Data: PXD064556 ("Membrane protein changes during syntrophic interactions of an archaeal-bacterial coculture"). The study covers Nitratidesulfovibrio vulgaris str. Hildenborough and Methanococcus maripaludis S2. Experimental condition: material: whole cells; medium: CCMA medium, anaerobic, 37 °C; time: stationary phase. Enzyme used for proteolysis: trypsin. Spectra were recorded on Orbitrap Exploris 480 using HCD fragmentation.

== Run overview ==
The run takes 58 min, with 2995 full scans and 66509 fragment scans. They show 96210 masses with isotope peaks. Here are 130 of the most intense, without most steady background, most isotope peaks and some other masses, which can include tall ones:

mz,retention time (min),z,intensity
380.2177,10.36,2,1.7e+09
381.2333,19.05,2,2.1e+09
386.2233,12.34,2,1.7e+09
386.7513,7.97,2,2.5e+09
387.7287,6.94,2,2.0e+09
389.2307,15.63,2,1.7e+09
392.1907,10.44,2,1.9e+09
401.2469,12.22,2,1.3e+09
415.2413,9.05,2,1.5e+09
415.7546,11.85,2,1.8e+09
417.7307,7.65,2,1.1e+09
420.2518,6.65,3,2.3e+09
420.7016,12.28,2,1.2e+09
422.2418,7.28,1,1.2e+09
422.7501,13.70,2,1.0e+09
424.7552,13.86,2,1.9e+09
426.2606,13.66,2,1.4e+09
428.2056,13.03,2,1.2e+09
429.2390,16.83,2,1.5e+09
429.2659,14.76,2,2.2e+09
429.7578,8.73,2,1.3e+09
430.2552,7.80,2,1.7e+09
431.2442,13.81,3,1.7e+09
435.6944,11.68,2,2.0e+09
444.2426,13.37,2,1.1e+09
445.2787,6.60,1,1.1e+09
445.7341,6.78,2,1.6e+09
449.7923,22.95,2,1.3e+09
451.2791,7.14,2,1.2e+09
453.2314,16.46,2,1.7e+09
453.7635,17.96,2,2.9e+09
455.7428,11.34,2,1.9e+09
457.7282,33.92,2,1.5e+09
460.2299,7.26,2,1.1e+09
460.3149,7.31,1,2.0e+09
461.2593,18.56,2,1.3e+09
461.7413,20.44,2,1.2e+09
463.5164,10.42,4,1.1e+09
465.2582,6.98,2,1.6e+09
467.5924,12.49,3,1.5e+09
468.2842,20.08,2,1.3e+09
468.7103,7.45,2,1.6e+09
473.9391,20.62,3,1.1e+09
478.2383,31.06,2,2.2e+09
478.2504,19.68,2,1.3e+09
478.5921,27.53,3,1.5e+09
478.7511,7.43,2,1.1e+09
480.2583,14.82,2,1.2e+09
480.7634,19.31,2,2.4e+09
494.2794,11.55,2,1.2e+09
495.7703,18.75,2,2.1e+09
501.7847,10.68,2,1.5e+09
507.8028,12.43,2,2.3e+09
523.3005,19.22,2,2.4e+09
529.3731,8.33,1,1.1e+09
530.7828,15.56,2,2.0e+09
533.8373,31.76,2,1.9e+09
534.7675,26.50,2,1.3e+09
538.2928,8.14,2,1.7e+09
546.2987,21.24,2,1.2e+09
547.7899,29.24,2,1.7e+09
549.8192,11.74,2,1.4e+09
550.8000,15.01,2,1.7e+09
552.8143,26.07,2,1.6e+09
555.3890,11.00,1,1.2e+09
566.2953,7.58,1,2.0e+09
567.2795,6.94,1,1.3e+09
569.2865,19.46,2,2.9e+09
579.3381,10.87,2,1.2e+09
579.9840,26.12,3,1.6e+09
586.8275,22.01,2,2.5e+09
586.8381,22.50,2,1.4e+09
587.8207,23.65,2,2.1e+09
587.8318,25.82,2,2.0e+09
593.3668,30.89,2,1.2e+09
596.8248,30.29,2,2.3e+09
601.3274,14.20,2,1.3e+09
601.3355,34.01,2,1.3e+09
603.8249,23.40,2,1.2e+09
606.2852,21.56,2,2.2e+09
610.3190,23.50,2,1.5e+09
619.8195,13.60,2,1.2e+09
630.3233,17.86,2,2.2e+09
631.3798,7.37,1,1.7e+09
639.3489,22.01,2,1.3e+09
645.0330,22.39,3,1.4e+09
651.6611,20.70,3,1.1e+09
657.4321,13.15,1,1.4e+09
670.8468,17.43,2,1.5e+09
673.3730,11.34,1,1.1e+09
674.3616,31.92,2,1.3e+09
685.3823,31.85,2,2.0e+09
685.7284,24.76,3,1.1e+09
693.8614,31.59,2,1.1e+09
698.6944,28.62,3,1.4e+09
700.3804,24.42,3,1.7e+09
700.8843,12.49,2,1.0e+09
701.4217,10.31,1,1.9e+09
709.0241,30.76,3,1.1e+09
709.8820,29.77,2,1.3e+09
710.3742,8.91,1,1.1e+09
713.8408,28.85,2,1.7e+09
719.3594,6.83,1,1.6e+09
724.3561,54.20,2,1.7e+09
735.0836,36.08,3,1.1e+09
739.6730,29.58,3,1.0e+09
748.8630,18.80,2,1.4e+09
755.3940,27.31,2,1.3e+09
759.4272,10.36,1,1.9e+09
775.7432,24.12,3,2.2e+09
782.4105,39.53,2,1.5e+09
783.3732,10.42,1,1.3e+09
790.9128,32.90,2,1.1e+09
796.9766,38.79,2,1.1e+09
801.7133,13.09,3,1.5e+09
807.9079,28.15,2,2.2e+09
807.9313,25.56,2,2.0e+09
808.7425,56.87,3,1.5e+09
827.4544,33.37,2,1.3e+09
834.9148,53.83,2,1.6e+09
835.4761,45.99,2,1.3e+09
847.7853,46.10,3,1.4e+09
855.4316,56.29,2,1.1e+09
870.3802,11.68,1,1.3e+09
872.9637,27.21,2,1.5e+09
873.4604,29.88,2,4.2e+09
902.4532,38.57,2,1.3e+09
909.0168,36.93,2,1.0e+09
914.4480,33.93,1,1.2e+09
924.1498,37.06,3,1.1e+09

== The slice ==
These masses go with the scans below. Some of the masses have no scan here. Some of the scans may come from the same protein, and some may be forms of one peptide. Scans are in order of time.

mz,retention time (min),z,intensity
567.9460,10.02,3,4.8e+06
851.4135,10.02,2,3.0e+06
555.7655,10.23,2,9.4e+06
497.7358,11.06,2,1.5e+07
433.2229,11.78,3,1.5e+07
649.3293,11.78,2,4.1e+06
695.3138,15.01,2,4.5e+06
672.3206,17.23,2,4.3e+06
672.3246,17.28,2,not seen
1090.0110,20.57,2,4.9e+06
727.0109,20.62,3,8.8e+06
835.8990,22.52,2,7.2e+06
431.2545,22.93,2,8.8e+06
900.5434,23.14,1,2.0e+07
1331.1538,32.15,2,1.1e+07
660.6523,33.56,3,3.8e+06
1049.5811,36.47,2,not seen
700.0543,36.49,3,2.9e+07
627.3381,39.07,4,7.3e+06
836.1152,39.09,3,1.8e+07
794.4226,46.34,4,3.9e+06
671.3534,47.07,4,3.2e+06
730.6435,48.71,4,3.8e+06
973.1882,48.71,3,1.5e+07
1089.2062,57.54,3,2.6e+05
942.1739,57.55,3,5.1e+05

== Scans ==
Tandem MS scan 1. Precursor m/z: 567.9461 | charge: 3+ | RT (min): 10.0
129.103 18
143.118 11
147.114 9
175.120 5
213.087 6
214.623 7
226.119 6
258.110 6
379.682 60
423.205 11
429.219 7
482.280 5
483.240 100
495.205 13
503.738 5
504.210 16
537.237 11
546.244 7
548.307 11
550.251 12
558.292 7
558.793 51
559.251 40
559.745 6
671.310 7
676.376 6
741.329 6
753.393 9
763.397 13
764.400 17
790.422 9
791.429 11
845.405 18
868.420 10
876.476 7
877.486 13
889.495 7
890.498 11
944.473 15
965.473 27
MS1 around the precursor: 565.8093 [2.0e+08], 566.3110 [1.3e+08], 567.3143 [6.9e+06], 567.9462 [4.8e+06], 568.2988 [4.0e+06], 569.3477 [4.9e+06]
Top candidate: RRDSGADVPEEEVSR
Estimated confidence: fairly confident
Source protein: Uncharacterized protein (DVU_0975, Q72DF4, Nitratidesulfovibrio vulgaris)
Ion assignments:
175.120,y1
214.623,b3²⁺
379.682,b7²⁺
423.205,y7²⁺
429.219,b8²⁺
671.310,b12²⁺
741.329,b7-NH3
845.405,y7
944.473,y8

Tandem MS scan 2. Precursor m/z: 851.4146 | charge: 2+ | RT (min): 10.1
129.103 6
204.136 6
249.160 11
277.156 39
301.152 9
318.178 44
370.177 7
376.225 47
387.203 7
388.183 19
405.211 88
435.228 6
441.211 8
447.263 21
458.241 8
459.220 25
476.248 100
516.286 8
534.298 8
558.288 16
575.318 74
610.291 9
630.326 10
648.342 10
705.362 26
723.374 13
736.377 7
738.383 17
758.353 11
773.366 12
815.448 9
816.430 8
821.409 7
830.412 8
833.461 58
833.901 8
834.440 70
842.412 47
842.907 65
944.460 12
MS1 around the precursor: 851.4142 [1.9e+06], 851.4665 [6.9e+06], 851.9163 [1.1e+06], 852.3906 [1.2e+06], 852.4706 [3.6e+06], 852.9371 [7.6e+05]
Top candidate: RRDSGADVPEEEVSR
Estimated confidence: tentative
Source protein: Uncharacterized protein (DVU_0975, Q72DF4, Nitratidesulfovibrio vulgaris), if the peptide is right
Ion assignments:
758.353,b7
773.366,y14²⁺
842.412,prec-H2O²⁺
842.907,prec-NH3²⁺
944.460,y8

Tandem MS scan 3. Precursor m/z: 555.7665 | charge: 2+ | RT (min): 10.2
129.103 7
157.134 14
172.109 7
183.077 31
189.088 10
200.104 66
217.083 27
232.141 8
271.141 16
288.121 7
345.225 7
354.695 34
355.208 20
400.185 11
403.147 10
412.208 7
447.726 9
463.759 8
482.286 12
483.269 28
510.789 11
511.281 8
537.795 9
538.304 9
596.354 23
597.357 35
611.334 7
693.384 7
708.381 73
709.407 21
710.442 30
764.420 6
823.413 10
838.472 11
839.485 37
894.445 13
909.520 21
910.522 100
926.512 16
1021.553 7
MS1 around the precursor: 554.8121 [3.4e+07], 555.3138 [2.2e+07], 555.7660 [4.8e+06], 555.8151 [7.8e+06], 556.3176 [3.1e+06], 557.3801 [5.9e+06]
Top candidate: TDADPEHIGR
Estimated confidence: confident
Source protein: DUF4254 domain-containing protein (DVU_1886, Q72AV4, Nitratidesulfovibrio vulgaris)
Ion assignments:
189.088,a2
217.083,b2
232.141,y2
288.121,b3
345.225,y3
354.695,y6²⁺
403.147,b4
412.208,y7²⁺
447.726,y8²⁺
482.286,y4
611.334,y5
708.381,y6
823.413,y7
894.445,y8
Probable co-eluting peptide: AQAEIIGAHAK, 2+, precursor 554.81. Ions: b2 200.104, b3 271.141, y3 355.208, b4 400.185, y5 483.269, y6 596.354, y9 909.520

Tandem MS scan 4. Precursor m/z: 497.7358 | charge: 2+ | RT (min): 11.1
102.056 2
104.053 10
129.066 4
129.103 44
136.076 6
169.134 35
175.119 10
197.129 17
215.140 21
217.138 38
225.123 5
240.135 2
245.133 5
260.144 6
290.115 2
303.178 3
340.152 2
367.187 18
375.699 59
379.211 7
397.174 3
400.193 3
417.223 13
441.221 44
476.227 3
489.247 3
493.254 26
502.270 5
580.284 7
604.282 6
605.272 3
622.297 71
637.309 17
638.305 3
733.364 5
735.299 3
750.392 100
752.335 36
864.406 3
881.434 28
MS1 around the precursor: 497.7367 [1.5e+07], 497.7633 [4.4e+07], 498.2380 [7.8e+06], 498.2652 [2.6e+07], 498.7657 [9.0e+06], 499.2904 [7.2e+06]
Top candidate: EIDGYNQR
Estimated confidence: confident
Source protein: DUF4254 domain-containing protein (DVU_1886, Q72AV4, Nitratidesulfovibrio vulgaris)
Ion assignments:
102.056,a1
136.076,Y immonium
175.119,y1
215.140,a2
225.123,b2-H2O
303.178,y2
340.152,b3-H2O
397.174,b4-H2O
400.193,y3-NH3
417.223,y3
580.284,y4
637.309,y5
735.299,y6-NH3
752.335,y6
Probable co-eluting peptide: LMKENGFR, 2+, precursor 497.76. Ions: b2 245.133, y3 379.211, y4 493.254, b4 502.270, y5 622.297, y6 750.392, y7 881.434

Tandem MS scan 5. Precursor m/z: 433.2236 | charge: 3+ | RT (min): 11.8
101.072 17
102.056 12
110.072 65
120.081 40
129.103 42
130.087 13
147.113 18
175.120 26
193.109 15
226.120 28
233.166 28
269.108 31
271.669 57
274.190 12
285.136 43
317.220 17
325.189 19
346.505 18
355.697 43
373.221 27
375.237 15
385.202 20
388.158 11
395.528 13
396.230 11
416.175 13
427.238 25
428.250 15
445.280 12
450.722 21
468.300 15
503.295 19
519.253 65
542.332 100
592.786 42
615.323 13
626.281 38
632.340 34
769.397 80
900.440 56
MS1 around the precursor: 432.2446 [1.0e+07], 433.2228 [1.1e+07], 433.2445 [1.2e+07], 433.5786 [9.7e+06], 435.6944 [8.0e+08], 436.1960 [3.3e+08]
Top candidate: IFHMHEQTVR
Estimated confidence: confident
Source protein: DUF4254 domain-containing protein (DVU_1886, Q72AV4, Nitratidesulfovibrio vulgaris)
Ion assignments:
101.072,Q immonium
102.056,E immonium
110.072,H immonium
120.081,F immonium
175.120,y1
233.166,a2
269.108,HM internal
274.190,y2
285.136,FH internal
346.505,y8³⁺
375.237,y3
385.202,y6²⁺
395.528,y9³⁺
416.175,FHM internal
450.722,y7²⁺
503.295,y4
519.253,y8²⁺
592.786,y9²⁺
632.340,y5
769.397,y6
900.440,y7

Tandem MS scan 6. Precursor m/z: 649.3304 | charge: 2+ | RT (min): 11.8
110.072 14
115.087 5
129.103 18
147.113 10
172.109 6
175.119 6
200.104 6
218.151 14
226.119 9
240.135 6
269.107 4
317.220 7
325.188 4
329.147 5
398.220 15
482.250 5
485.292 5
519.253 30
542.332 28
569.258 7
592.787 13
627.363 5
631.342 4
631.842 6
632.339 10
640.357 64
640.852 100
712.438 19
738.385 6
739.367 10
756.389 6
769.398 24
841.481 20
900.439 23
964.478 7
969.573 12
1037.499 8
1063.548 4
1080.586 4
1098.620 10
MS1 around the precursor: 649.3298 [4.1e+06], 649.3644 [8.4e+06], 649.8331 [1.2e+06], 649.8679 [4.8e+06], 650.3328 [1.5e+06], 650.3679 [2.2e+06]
The same neutral mass as scan 5, at another charge and at about the same time. Recurring here: that scan's y1, y5, y6, y7, y8²⁺ and y9²⁺.
Top candidate: IFHMHEQTVR
Estimated confidence: confident
Source protein: DUF4254 domain-containing protein (DVU_1886, Q72AV4, Nitratidesulfovibrio vulgaris)
Ion assignments:
110.072,H immonium
175.119,y1
398.220,b3
519.253,y8²⁺
592.787,y9²⁺
632.339,y5
769.398,y6
900.439,y7
1037.499,y8
Probable co-eluting peptide: QAEKEGLPQVAK, 2+, precursor 649.36. Ions: y1 147.113, b2 200.104, y2 218.151, y3 317.220, b3 329.147, y5 542.332, y7 712.438, b7 756.389, y8 841.481, y9 969.573, y10 1098.620

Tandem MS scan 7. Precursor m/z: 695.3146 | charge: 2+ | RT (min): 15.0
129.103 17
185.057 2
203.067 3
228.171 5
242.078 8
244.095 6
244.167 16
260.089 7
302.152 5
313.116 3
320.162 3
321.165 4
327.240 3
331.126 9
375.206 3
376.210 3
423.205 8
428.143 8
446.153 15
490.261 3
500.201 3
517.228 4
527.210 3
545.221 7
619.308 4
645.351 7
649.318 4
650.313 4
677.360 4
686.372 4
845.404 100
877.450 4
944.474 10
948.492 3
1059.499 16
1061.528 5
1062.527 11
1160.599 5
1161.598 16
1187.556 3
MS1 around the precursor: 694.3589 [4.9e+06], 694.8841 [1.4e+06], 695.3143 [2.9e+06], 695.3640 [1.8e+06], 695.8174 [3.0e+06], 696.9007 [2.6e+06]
Relative to scan 1, the neutral mass is about 312.20 Da lighter. Recurring here: scan 1's y7, y7²⁺ and y8.
Top candidate: DSGADVPEEEVSR
Estimated confidence: confident
Source protein: Uncharacterized protein (DVU_0975, Q72DF4, Nitratidesulfovibrio vulgaris)
Ion assignments:
185.057,b2-H2O
203.067,b2
242.078,b3-H2O
244.095,GAD internal
260.089,b3
313.116,b4-H2O
331.126,b4
423.205,y7²⁺
428.143,b5-H2O
446.153,b5
490.261,y4
517.228,a6
527.210,b6-H2O
545.221,b6
619.308,y5
845.404,y7
944.474,y8
1059.499,y9
1187.556,y11

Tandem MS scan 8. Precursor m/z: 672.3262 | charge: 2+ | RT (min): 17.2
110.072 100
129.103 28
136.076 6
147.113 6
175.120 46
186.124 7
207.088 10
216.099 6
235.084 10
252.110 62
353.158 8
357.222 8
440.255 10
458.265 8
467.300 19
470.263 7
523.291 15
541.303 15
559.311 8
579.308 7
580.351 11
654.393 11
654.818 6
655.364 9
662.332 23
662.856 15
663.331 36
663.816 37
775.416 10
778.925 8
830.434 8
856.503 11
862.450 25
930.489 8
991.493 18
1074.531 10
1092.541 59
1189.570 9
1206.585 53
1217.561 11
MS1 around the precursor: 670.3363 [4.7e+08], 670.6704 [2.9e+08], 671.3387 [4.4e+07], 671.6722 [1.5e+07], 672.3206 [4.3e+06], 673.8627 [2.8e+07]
Top candidate: HNTESLGMAIDR
Estimated confidence: confident
Source protein: DUF4254 domain-containing protein (DVU_1886, Q72AV4, Nitratidesulfovibrio vulgaris)
Ion assignments:
110.072,H immonium
175.120,y1
216.099,NT internal
235.084,b2-NH3
252.110,b2
353.158,b3
662.332,y6
663.816,prec-NH3²⁺
775.416,y7
862.450,y8
991.493,y9
1074.531,y10-H2O
1092.541,y10
1206.585,y11

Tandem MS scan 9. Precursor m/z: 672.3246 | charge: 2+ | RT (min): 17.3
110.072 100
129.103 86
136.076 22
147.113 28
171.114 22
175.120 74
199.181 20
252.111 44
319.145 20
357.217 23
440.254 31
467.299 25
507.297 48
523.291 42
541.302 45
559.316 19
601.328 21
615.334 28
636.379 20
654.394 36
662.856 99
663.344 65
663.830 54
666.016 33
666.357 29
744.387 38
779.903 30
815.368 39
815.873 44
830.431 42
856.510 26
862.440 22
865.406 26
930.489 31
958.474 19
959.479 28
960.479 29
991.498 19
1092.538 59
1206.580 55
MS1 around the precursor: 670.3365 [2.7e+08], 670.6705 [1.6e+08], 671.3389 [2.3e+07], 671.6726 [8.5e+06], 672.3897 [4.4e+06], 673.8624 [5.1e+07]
The same precursor as scan 8 and at about the same time. The peaks in common include that scan's b2, y1, y8, y9, y10 and y11.
Top candidate: HNTESLGMAIDR
Estimated confidence: fairly confident
Source protein: DUF4254 domain-containing protein (DVU_1886, Q72AV4, Nitratidesulfovibrio vulgaris)
Ion assignments:
110.072,H immonium
175.120,y1
252.111,b2
862.440,y8
991.498,y9
1092.538,y10
1206.580,y11

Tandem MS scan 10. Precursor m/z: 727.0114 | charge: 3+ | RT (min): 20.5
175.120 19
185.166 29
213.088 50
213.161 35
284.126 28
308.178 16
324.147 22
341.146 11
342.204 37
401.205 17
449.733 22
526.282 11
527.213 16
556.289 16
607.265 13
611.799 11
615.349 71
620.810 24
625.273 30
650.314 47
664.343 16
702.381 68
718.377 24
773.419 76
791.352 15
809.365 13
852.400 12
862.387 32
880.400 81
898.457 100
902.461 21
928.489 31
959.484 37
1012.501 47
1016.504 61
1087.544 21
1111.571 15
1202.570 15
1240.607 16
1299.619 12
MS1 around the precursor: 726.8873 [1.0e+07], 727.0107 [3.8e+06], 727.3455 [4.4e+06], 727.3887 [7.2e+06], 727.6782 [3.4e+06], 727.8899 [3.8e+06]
Top candidate: WHAETPSAPDAGGEASPETLR
Estimated confidence: confident
Source protein: DUF4254 domain-containing protein (DVU_1886, Q72AV4, Nitratidesulfovibrio vulgaris)
Ion assignments:
175.120,y1
213.088,PD internal
284.126,APD internal
308.178,y5²⁺
324.147,b2
341.146,PDAG internal
527.213,PDAGGE internal
607.265,b5-H2O
615.349,y5
625.273,b5
650.314,y13²⁺
702.381,y6
773.419,y7
791.352,b7-H2O
809.365,b7
852.400,a8
862.387,b8-H2O
880.400,b8
902.461,y8
959.484,y9
1016.504,y10
1087.544,y11
1202.570,y12
1299.619,y13
Probable co-eluting peptide: LVEVNPHFEAAAR, 2+, precursor 726.88. Ions: b2 213.161, b3 342.204, y6 664.343, y8 898.457, y9 1012.501, y10 1111.571, y11 1240.607

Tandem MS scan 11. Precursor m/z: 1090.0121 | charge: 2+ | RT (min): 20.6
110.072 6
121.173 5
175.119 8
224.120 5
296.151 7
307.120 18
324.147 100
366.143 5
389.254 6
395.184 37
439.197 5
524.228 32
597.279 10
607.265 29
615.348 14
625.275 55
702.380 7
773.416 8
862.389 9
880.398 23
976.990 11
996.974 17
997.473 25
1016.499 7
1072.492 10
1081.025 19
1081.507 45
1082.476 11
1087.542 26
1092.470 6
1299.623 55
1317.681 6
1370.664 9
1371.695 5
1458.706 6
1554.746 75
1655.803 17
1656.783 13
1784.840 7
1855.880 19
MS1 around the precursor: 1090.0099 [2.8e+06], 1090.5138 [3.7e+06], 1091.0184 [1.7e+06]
The same neutral mass as scan 10, at another charge and at about the same time. Shared peaks include scan 10's b8, y1, y5, y6, y7, y10, y11 and y13.
Top candidate: WHAETPSAPDAGGEASPETLR
Estimated confidence: confident
Source protein: DUF4254 domain-containing protein (DVU_1886, Q72AV4, Nitratidesulfovibrio vulgaris)
Ion assignments:
110.072,H immonium
175.119,y1
296.151,a2
324.147,b2
389.254,y3
395.184,b3
439.197,HAET internal
524.228,b4
597.279,a5
607.265,b5-H2O
615.348,y5
625.275,b5
702.380,y6
773.416,y7
862.389,b8-H2O
880.398,b8
996.974,y20²⁺
997.473,y20²⁺ M+1
1016.499,y10
1081.507,prec-NH3²⁺
1087.542,y11
1092.470,b10
1299.623,y13
1370.664,y14
1554.746,y16
1655.803,y17
1784.840,y18
1855.880,y19

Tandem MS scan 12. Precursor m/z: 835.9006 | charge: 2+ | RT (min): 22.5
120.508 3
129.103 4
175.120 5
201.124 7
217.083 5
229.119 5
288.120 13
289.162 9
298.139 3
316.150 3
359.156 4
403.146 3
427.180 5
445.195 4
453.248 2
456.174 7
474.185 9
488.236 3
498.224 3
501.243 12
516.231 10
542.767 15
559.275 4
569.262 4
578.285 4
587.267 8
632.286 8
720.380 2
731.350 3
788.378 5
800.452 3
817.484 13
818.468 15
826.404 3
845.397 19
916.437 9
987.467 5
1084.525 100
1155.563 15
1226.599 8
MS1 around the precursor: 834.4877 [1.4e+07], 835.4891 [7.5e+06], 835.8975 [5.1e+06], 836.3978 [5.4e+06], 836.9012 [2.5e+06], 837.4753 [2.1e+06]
Top candidate: DISEAAPAAGGVMPDGGR
Estimated confidence: confident
Source protein: Uncharacterized protein (DVU_0975, Q72DF4, Nitratidesulfovibrio vulgaris)
Ion assignments:
175.120,y1
201.124,a2
217.083,SE internal
229.119,b2
288.120,SEA internal
289.162,y3
298.139,b3-H2O
316.150,b3
359.156,SEAA internal
427.180,b4-H2O
445.195,b4
453.248,PAAGGV internal
488.236,a5
498.224,b5-H2O
501.243,y5
516.231,b5
542.767,y12²⁺
559.275,a6
569.262,b6-H2O
578.285,y13²⁺
587.267,b6
632.286,y6
731.350,y7
788.378,y8
826.404,b9
845.397,y9
916.437,y10
987.467,y11
1084.525,y12
1155.563,y13
1226.599,y14

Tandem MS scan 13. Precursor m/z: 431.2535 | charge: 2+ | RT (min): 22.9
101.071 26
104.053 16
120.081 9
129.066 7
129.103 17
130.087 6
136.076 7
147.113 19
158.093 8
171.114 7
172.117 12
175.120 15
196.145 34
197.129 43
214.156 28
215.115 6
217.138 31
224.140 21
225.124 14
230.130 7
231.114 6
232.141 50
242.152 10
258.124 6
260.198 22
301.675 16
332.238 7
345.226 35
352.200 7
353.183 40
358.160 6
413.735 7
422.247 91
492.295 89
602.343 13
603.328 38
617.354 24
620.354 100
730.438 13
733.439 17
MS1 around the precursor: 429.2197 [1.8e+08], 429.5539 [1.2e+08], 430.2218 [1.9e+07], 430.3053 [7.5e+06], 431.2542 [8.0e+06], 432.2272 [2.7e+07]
Top candidate: QLQFIGR
Estimated confidence: confident
Source protein: Uncharacterized protein (DVU_0975, Q72DF4, Nitratidesulfovibrio vulgaris)
Ion assignments:
101.071,a1
120.081,F immonium
158.093,y1-NH3
171.114,IG internal
175.120,y1
214.156,a2
215.115,y2-NH3
224.140,b2-H2O
225.124,b2-NH3
232.141,y2
242.152,b2
345.226,y3
352.200,b3-H2O
353.183,b3-NH3
422.247,prec-H2O²⁺
492.295,y4
603.328,y5-NH3
620.354,y5
733.439,y6

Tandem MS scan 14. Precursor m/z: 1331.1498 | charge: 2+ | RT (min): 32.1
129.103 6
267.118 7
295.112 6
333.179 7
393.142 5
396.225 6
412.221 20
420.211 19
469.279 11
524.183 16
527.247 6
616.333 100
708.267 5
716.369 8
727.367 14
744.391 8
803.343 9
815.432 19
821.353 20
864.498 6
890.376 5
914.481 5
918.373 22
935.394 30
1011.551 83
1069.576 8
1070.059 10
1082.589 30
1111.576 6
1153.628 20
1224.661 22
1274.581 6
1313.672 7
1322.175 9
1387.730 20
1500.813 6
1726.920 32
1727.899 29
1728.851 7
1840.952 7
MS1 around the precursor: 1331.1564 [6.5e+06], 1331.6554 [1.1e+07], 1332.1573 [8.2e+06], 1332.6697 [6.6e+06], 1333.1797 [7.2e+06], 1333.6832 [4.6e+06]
Top candidate: MYNDPSLNPELYAAAPVAQPVSGKE
Estimated confidence: confident
Source protein: DUF4254 domain-containing protein (DVU_1886, Q72AV4, Nitratidesulfovibrio vulgaris)
Ion assignments:
267.118,a2
295.112,b2
333.179,y3
393.142,YND internal
396.225,PVAQ internal
412.221,PSLN internal
420.211,y4
469.279,PVSGK internal
524.183,b4
616.333,y6
708.267,b6
727.367,y7-NH3
744.391,y7
803.343,b7-H2O
815.432,y8
821.353,b7
918.373,b8-NH3
935.394,b8
1011.551,y10
1082.589,y11
1153.628,y12
1224.661,y13
1274.581,b11
1387.730,y14
1500.813,y15
1726.920,y17
1840.952,y18

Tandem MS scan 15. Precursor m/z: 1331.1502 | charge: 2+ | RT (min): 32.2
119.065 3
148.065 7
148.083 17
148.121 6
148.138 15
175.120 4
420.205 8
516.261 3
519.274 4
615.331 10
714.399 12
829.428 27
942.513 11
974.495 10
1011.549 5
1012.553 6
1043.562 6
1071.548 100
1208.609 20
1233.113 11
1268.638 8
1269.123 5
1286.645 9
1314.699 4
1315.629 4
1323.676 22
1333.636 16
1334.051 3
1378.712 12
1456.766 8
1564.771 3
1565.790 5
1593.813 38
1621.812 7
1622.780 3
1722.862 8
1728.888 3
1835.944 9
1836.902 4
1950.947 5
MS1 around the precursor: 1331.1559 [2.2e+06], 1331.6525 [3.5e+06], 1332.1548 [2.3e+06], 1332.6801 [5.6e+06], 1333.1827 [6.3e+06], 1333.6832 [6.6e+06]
Top candidate: MYNDPSLNPELYAAAPVAQPVSGKE
Estimated confidence: tentative
Source protein: DUF4254 domain-containing protein (DVU_1886, Q72AV4, Nitratidesulfovibrio vulgaris), if the peptide is right
Ion assignments:
420.205,y4
519.274,y5
1011.549,y10
1012.553,y10 M+1

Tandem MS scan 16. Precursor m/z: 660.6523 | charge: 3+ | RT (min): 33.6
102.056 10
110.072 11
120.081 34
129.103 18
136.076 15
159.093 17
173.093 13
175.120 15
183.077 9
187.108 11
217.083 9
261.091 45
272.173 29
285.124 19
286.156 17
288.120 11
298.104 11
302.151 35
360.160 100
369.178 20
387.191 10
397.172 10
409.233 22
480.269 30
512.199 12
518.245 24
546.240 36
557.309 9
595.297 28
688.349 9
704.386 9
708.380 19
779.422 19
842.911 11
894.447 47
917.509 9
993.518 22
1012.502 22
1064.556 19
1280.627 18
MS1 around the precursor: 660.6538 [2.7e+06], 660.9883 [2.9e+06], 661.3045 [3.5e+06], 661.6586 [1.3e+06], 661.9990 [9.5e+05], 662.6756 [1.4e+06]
Top candidate: EADVDAVSEAVDALDAPHR
Estimated confidence: confident
Source protein: Uncharacterized protein (DVU_0975, Q72DF4, Nitratidesulfovibrio vulgaris)
Ion assignments:
102.056,a1
110.072,H immonium
173.093,a2
175.120,y1
183.077,b2-H2O
288.120,a3
298.104,b3-H2O
387.191,AVSE internal
397.172,b4-H2O
409.233,y3
480.269,y4
512.199,b5-H2O
595.297,y5
708.380,y6
779.422,y7
894.447,y8
993.518,y9
1064.556,y10
1280.627,y12

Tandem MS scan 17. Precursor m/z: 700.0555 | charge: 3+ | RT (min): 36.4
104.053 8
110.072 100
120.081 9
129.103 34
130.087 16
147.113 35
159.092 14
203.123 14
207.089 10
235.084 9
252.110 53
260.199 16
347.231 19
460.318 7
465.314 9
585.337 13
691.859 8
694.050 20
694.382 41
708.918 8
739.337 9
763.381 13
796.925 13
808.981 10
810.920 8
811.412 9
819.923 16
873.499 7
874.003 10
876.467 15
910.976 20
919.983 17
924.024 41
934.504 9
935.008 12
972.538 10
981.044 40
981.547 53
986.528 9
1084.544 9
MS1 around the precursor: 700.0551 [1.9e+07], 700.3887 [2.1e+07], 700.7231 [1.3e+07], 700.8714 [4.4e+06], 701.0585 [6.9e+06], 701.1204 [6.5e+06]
Top candidate: HNTESLGMAIDRLSILSLK
Estimated confidence: confident
Source protein: DUF4254 domain-containing protein (DVU_1886, Q72AV4, Nitratidesulfovibrio vulgaris)
Ion assignments:
104.053,M immonium
110.072,H immonium
129.103,y1-H2O
130.087,y1-NH3
147.113,y1
235.084,b2-NH3
252.110,b2
260.199,y2
347.231,y3
460.318,y4
465.314,y8²⁺
694.050,prec-H2O³⁺
694.382,prec-NH3³⁺
708.918,y13²⁺
739.337,b7
763.381,b14²⁺
808.981,y15²⁺
810.920,b15-H2O²⁺
811.412,b15-NH3²⁺
819.923,b15²⁺
873.499,y16²⁺
874.003,y16²⁺ M+1
876.467,b16²⁺
910.976,b17-H2O²⁺
919.983,b17²⁺
924.024,y17²⁺
972.538,y18-NH3²⁺
981.044,y18²⁺
981.547,y18²⁺ M+1

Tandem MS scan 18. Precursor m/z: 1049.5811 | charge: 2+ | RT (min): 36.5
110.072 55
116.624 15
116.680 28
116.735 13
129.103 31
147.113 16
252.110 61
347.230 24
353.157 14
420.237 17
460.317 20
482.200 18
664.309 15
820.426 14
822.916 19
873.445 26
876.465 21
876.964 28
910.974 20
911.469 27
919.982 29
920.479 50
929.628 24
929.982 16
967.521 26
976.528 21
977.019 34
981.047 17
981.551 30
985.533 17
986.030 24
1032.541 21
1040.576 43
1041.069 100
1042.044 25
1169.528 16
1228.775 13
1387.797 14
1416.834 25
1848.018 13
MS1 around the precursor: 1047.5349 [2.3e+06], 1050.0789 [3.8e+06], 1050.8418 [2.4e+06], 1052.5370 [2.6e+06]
The same neutral mass as scan 17, at another charge and at about the same time. Shared peaks include scan 17's b2, b16²⁺, b17²⁺, y1, y3, y4 and y18²⁺.
Top candidate: HNTESLGMAIDRLSILSLK
Estimated confidence: confident
Source protein: DUF4254 domain-containing protein (DVU_1886, Q72AV4, Nitratidesulfovibrio vulgaris)
Ion assignments:
110.072,H immonium
129.103,y1-H2O
147.113,y1
252.110,b2
347.230,y3
353.157,b3
460.317,y4
482.200,b4
664.309,b6-H2O
876.465,b16²⁺
876.964,b16²⁺ M+1
910.974,b17-H2O²⁺
911.469,b17-NH3²⁺
919.982,b17²⁺
920.479,b17²⁺ M+1
929.628,y8
967.521,b18-H2O²⁺
976.528,b18²⁺
981.047,y18²⁺
981.551,y18²⁺ M+1
1040.576,prec-H2O²⁺
1041.069,prec-NH3²⁺
1169.528,b11
1228.775,y11
1416.834,y13

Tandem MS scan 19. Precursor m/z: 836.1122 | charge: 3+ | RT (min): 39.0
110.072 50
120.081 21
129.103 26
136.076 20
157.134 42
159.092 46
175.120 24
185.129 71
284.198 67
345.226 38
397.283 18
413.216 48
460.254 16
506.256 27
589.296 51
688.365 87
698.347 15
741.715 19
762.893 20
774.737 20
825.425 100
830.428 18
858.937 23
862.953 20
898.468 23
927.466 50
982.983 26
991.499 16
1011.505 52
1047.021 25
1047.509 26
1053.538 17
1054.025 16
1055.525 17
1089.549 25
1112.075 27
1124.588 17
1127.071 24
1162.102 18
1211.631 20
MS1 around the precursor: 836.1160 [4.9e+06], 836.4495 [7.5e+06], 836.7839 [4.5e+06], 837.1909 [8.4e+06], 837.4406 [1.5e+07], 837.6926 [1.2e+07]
Top candidate: ALVLQQHLMNFSLWHVEDVAR
Estimated confidence: confident
Source protein: DUF4254 domain-containing protein (DVU_1886, Q72AV4, Nitratidesulfovibrio vulgaris)
Ion assignments:
110.072,H immonium
120.081,F immonium
157.134,a2
159.092,W immonium
175.120,y1
185.129,b2
284.198,b3
345.226,y3
397.283,b4
413.216,y7²⁺
460.254,y4
506.256,y8²⁺
589.296,y5
688.365,y6
741.715,y18³⁺
774.737,y19³⁺
825.425,y7
830.428,prec-NH3³⁺
858.937,y14²⁺
927.466,y15²⁺
982.983,y16-NH3²⁺
991.499,y16²⁺
1011.505,y8
1055.525,y17²⁺
1112.075,y18²⁺
1124.588,y9
1211.631,y10

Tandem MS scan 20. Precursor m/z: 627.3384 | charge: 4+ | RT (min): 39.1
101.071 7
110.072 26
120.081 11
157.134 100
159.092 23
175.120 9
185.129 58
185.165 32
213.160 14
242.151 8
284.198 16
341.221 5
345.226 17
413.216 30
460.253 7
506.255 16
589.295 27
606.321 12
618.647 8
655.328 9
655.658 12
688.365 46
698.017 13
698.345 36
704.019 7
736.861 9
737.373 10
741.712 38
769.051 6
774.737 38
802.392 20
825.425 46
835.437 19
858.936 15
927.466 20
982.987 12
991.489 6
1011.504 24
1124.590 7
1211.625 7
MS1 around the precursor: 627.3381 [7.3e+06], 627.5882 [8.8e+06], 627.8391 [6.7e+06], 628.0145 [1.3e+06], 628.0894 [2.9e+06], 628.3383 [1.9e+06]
The same neutral mass as scan 19, at another charge and at about the same time. Recurring here: that scan's y8²⁺, y9, y10, y14²⁺, y15²⁺, y16²⁺, y18³⁺ and y19³⁺.
Top candidate: ALVLQQHLMNFSLWHVEDVAR
Estimated confidence: confident
Source protein: DUF4254 domain-containing protein (DVU_1886, Q72AV4, Nitratidesulfovibrio vulgaris)
Ion assignments:
101.071,Q immonium
110.072,H immonium
120.081,F immonium
157.134,a2
159.092,W immonium
175.120,y1
185.129,b2
185.165,LV-CO internal
213.160,LV internal
242.151,LQ internal
284.198,b3
341.221,VLQ internal
345.226,y3
413.216,y7²⁺
460.253,y4
506.255,y8²⁺
589.295,y5
606.321,y10²⁺
618.647,y15³⁺
688.365,y6
704.019,y17³⁺
741.712,y18³⁺
774.737,y19³⁺
802.392,y13²⁺
825.425,y7
858.936,y14²⁺
927.466,y15²⁺
982.987,y16-NH3²⁺
991.489,y16²⁺
1011.504,y8
1124.590,y9
1211.625,y10

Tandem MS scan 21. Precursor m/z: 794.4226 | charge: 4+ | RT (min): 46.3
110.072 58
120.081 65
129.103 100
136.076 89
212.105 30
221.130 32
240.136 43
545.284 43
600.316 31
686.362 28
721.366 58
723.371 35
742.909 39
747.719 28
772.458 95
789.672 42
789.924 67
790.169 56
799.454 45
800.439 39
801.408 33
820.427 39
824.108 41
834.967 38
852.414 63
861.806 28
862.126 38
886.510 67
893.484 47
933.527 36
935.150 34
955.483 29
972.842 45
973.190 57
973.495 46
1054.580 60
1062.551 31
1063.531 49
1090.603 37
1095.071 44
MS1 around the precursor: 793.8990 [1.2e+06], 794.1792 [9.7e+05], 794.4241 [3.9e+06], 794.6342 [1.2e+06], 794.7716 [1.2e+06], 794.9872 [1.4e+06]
Top candidate: EKLAVLHEQRDDLAWAVHELVGDFVAGR at M+1
Estimated confidence: fairly confident
Source protein: DUF4254 domain-containing protein (DVU_1886, Q72AV4, Nitratidesulfovibrio vulgaris)
Ion assignments:
110.072,H immonium
120.081,F immonium
240.136,b2-H2O
600.316,y11²⁺
721.366,y7
747.719,b19³⁺
789.672,prec-H2O⁴⁺
789.924,prec-NH3⁴⁺
790.169,prec-NH3⁴⁺ M+1
801.408,b14-NH3²⁺
820.427,y8
933.527,y9
935.150,y25³⁺
972.842,y26³⁺
1062.551,y10
1063.531,y19²⁺

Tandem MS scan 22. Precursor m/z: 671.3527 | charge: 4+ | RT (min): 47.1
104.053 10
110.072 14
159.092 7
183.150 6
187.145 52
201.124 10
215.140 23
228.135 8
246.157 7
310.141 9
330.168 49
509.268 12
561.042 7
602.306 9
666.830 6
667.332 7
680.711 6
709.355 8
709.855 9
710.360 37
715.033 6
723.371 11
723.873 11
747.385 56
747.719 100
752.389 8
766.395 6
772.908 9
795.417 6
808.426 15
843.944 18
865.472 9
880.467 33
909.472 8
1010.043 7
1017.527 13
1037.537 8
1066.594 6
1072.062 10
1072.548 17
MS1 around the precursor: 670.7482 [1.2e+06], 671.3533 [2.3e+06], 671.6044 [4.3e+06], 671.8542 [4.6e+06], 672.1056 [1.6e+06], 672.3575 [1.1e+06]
Top candidate: TLDLPPDLMAAVLEWHGLPTHEAR
Estimated confidence: confident
Source protein: Uncharacterized protein (DVU_0975, Q72DF4, Nitratidesulfovibrio vulgaris)
Ion assignments:
104.053,M immonium
110.072,H immonium
159.092,W immonium
187.145,a2
215.140,b2
246.157,y2
310.141,PPD internal
330.168,b3
509.268,y9²⁺
602.306,y10²⁺
666.830,y11²⁺
667.332,y11²⁺ M+1
710.360,y6
715.033,y19³⁺
723.371,y12²⁺
723.873,y12²⁺ M+1
747.385,y20³⁺
747.719,y20³⁺ M+1
752.389,b7
772.908,y13²⁺
808.426,y14²⁺
843.944,y15²⁺
865.472,b8
880.467,y8
909.472,y16²⁺
1017.527,y9

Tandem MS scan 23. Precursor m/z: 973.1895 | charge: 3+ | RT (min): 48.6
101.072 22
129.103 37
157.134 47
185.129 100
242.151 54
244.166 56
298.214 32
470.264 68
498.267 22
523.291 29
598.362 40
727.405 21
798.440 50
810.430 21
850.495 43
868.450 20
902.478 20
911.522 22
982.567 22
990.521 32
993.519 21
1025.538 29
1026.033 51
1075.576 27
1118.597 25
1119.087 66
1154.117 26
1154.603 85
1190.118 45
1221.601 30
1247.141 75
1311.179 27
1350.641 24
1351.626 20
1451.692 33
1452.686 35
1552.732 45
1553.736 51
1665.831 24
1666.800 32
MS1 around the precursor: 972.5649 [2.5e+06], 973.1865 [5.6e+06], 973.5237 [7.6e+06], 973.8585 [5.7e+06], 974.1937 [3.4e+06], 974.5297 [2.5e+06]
Top candidate: unassigned

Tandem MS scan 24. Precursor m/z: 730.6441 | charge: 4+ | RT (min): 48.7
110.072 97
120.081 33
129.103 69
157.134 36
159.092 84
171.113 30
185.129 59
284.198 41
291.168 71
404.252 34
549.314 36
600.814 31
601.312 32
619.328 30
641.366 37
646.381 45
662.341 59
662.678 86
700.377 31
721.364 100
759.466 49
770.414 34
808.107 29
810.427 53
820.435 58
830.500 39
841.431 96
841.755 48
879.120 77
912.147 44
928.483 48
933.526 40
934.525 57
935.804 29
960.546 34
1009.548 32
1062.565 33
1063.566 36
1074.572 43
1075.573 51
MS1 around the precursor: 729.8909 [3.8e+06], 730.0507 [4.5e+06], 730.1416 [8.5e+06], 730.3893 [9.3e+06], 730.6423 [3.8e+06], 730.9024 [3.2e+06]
Top candidate: LAVLHEQRDDLAWAVHELVGDFVAGR at M+3
Estimated confidence: leaning
Alternatives: LAVLHEQ[Deamidated]RDDLAWAVHELVGDFVAGR at M+2 - doubtful
Source protein: DUF4254 domain-containing protein (DVU_1886, Q72AV4, Nitratidesulfovibrio vulgaris)
Ion assignments for the first candidate:
110.072,H immonium
120.081,F immonium
157.134,a2
159.092,W immonium
185.129,b2
284.198,b3
549.314,y5
721.364,y7
820.435,y8
933.526,y9
934.525,y9 M+1
1062.565,b9
1063.566,b9 M+1

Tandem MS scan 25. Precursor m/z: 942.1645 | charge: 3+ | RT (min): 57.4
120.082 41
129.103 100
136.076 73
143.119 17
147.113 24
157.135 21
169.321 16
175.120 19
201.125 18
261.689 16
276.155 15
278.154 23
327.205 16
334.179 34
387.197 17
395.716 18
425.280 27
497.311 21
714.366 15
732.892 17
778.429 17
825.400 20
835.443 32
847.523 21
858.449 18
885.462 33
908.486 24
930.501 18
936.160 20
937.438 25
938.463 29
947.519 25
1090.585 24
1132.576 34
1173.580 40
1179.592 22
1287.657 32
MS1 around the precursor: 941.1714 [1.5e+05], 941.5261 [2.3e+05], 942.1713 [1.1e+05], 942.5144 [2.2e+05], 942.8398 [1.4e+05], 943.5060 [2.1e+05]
Top candidate: no peptide assigned

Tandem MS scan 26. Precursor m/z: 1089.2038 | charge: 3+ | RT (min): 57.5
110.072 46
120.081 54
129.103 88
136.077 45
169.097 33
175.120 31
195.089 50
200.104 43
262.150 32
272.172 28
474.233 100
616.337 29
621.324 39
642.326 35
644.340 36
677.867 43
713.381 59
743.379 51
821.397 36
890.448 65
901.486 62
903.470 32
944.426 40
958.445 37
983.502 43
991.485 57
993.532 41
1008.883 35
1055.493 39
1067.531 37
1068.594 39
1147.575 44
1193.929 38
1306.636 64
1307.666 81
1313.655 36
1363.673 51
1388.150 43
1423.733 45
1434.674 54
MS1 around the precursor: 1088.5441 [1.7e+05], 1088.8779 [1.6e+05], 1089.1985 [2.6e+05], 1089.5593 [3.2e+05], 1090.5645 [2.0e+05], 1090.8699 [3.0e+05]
Top candidate: none found

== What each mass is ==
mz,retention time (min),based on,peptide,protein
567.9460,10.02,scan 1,RRDSGADVPEEEVSR,Uncharacterized protein (Q72DF4)
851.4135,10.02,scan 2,RRDSGADVPEEEVSR (uncertain),"Uncharacterized protein (Q72DF4), if the peptide is right"
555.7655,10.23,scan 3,TDADPEHIGR,DUF4254 domain-containing protein (Q72AV4)
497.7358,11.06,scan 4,EIDGYNQR,DUF4254 domain-containing protein (Q72AV4)
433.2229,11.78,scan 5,IFHMHEQTVR,DUF4254 domain-containing protein (Q72AV4)
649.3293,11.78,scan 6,IFHMHEQTVR,DUF4254 domain-containing protein (Q72AV4)
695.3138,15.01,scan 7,DSGADVPEEEVSR,Uncharacterized protein (Q72DF4)
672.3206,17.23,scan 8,HNTESLGMAIDR,DUF4254 domain-containing protein (Q72AV4)
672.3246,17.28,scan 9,HNTESLGMAIDR,DUF4254 domain-containing protein (Q72AV4)
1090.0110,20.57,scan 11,WHAETPSAPDAGGEASPETLR,DUF4254 domain-containing protein (Q72AV4)
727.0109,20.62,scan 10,WHAETPSAPDAGGEASPETLR,DUF4254 domain-containing protein (Q72AV4)
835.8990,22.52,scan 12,DISEAAPAAGGVMPDGGR,Uncharacterized protein (Q72DF4)
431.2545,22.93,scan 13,QLQFIGR,Uncharacterized protein (Q72DF4)
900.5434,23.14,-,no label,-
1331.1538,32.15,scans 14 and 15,MYNDPSLNPELYAAAPVAQPVSGKE,DUF4254 domain-containing protein (Q72AV4)
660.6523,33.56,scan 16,EADVDAVSEAVDALDAPHR,Uncharacterized protein (Q72DF4)
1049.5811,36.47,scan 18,HNTESLGMAIDRLSILSLK,DUF4254 domain-containing protein (Q72AV4)
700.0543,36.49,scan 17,HNTESLGMAIDRLSILSLK,DUF4254 domain-containing protein (Q72AV4)
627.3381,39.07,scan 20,ALVLQQHLMNFSLWHVEDVAR,DUF4254 domain-containing protein (Q72AV4)
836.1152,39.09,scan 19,ALVLQQHLMNFSLWHVEDVAR,DUF4254 domain-containing protein (Q72AV4)
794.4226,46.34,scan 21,EKLAVLHEQRDDLAWAVHELVGDFVAGR at M+1,DUF4254 domain-containing protein (Q72AV4)
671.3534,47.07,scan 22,TLDLPPDLMAAVLEWHGLPTHEAR,Uncharacterized protein (Q72DF4)
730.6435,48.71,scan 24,LAVLHEQRDDLAWAVHELVGDFVAGR at M+3 (uncertain),DUF4254 domain-containing protein (Q72AV4)
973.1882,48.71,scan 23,no label,-
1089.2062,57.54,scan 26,no label,-
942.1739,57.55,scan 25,no label,-

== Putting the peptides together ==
- Scans 1, 7, 12, 13, 16 and 22: 6 peptides of Uncharacterized protein (DVU_0975, Q72DF4, Nitratidesulfovibrio vulgaris). These scans cover residues 6-20, 47-70, 73-79, 83-101 and 169-186 of its 186 residues. Scan 2 may belong here too.
- Scans 3, 4, 5, 6, 8, 9, 10, 11, 14, 17, 18, 19, 20, 21 and 24: 10 peptides of DUF4254 domain-containing protein (DVU_1886, Q72AV4, Nitratidesulfovibrio vulgaris). These scans cover residues 31-72, 87-94, 122-160, 163-190 and 201-225 of its 225 residues. Scan 15 may belong here too.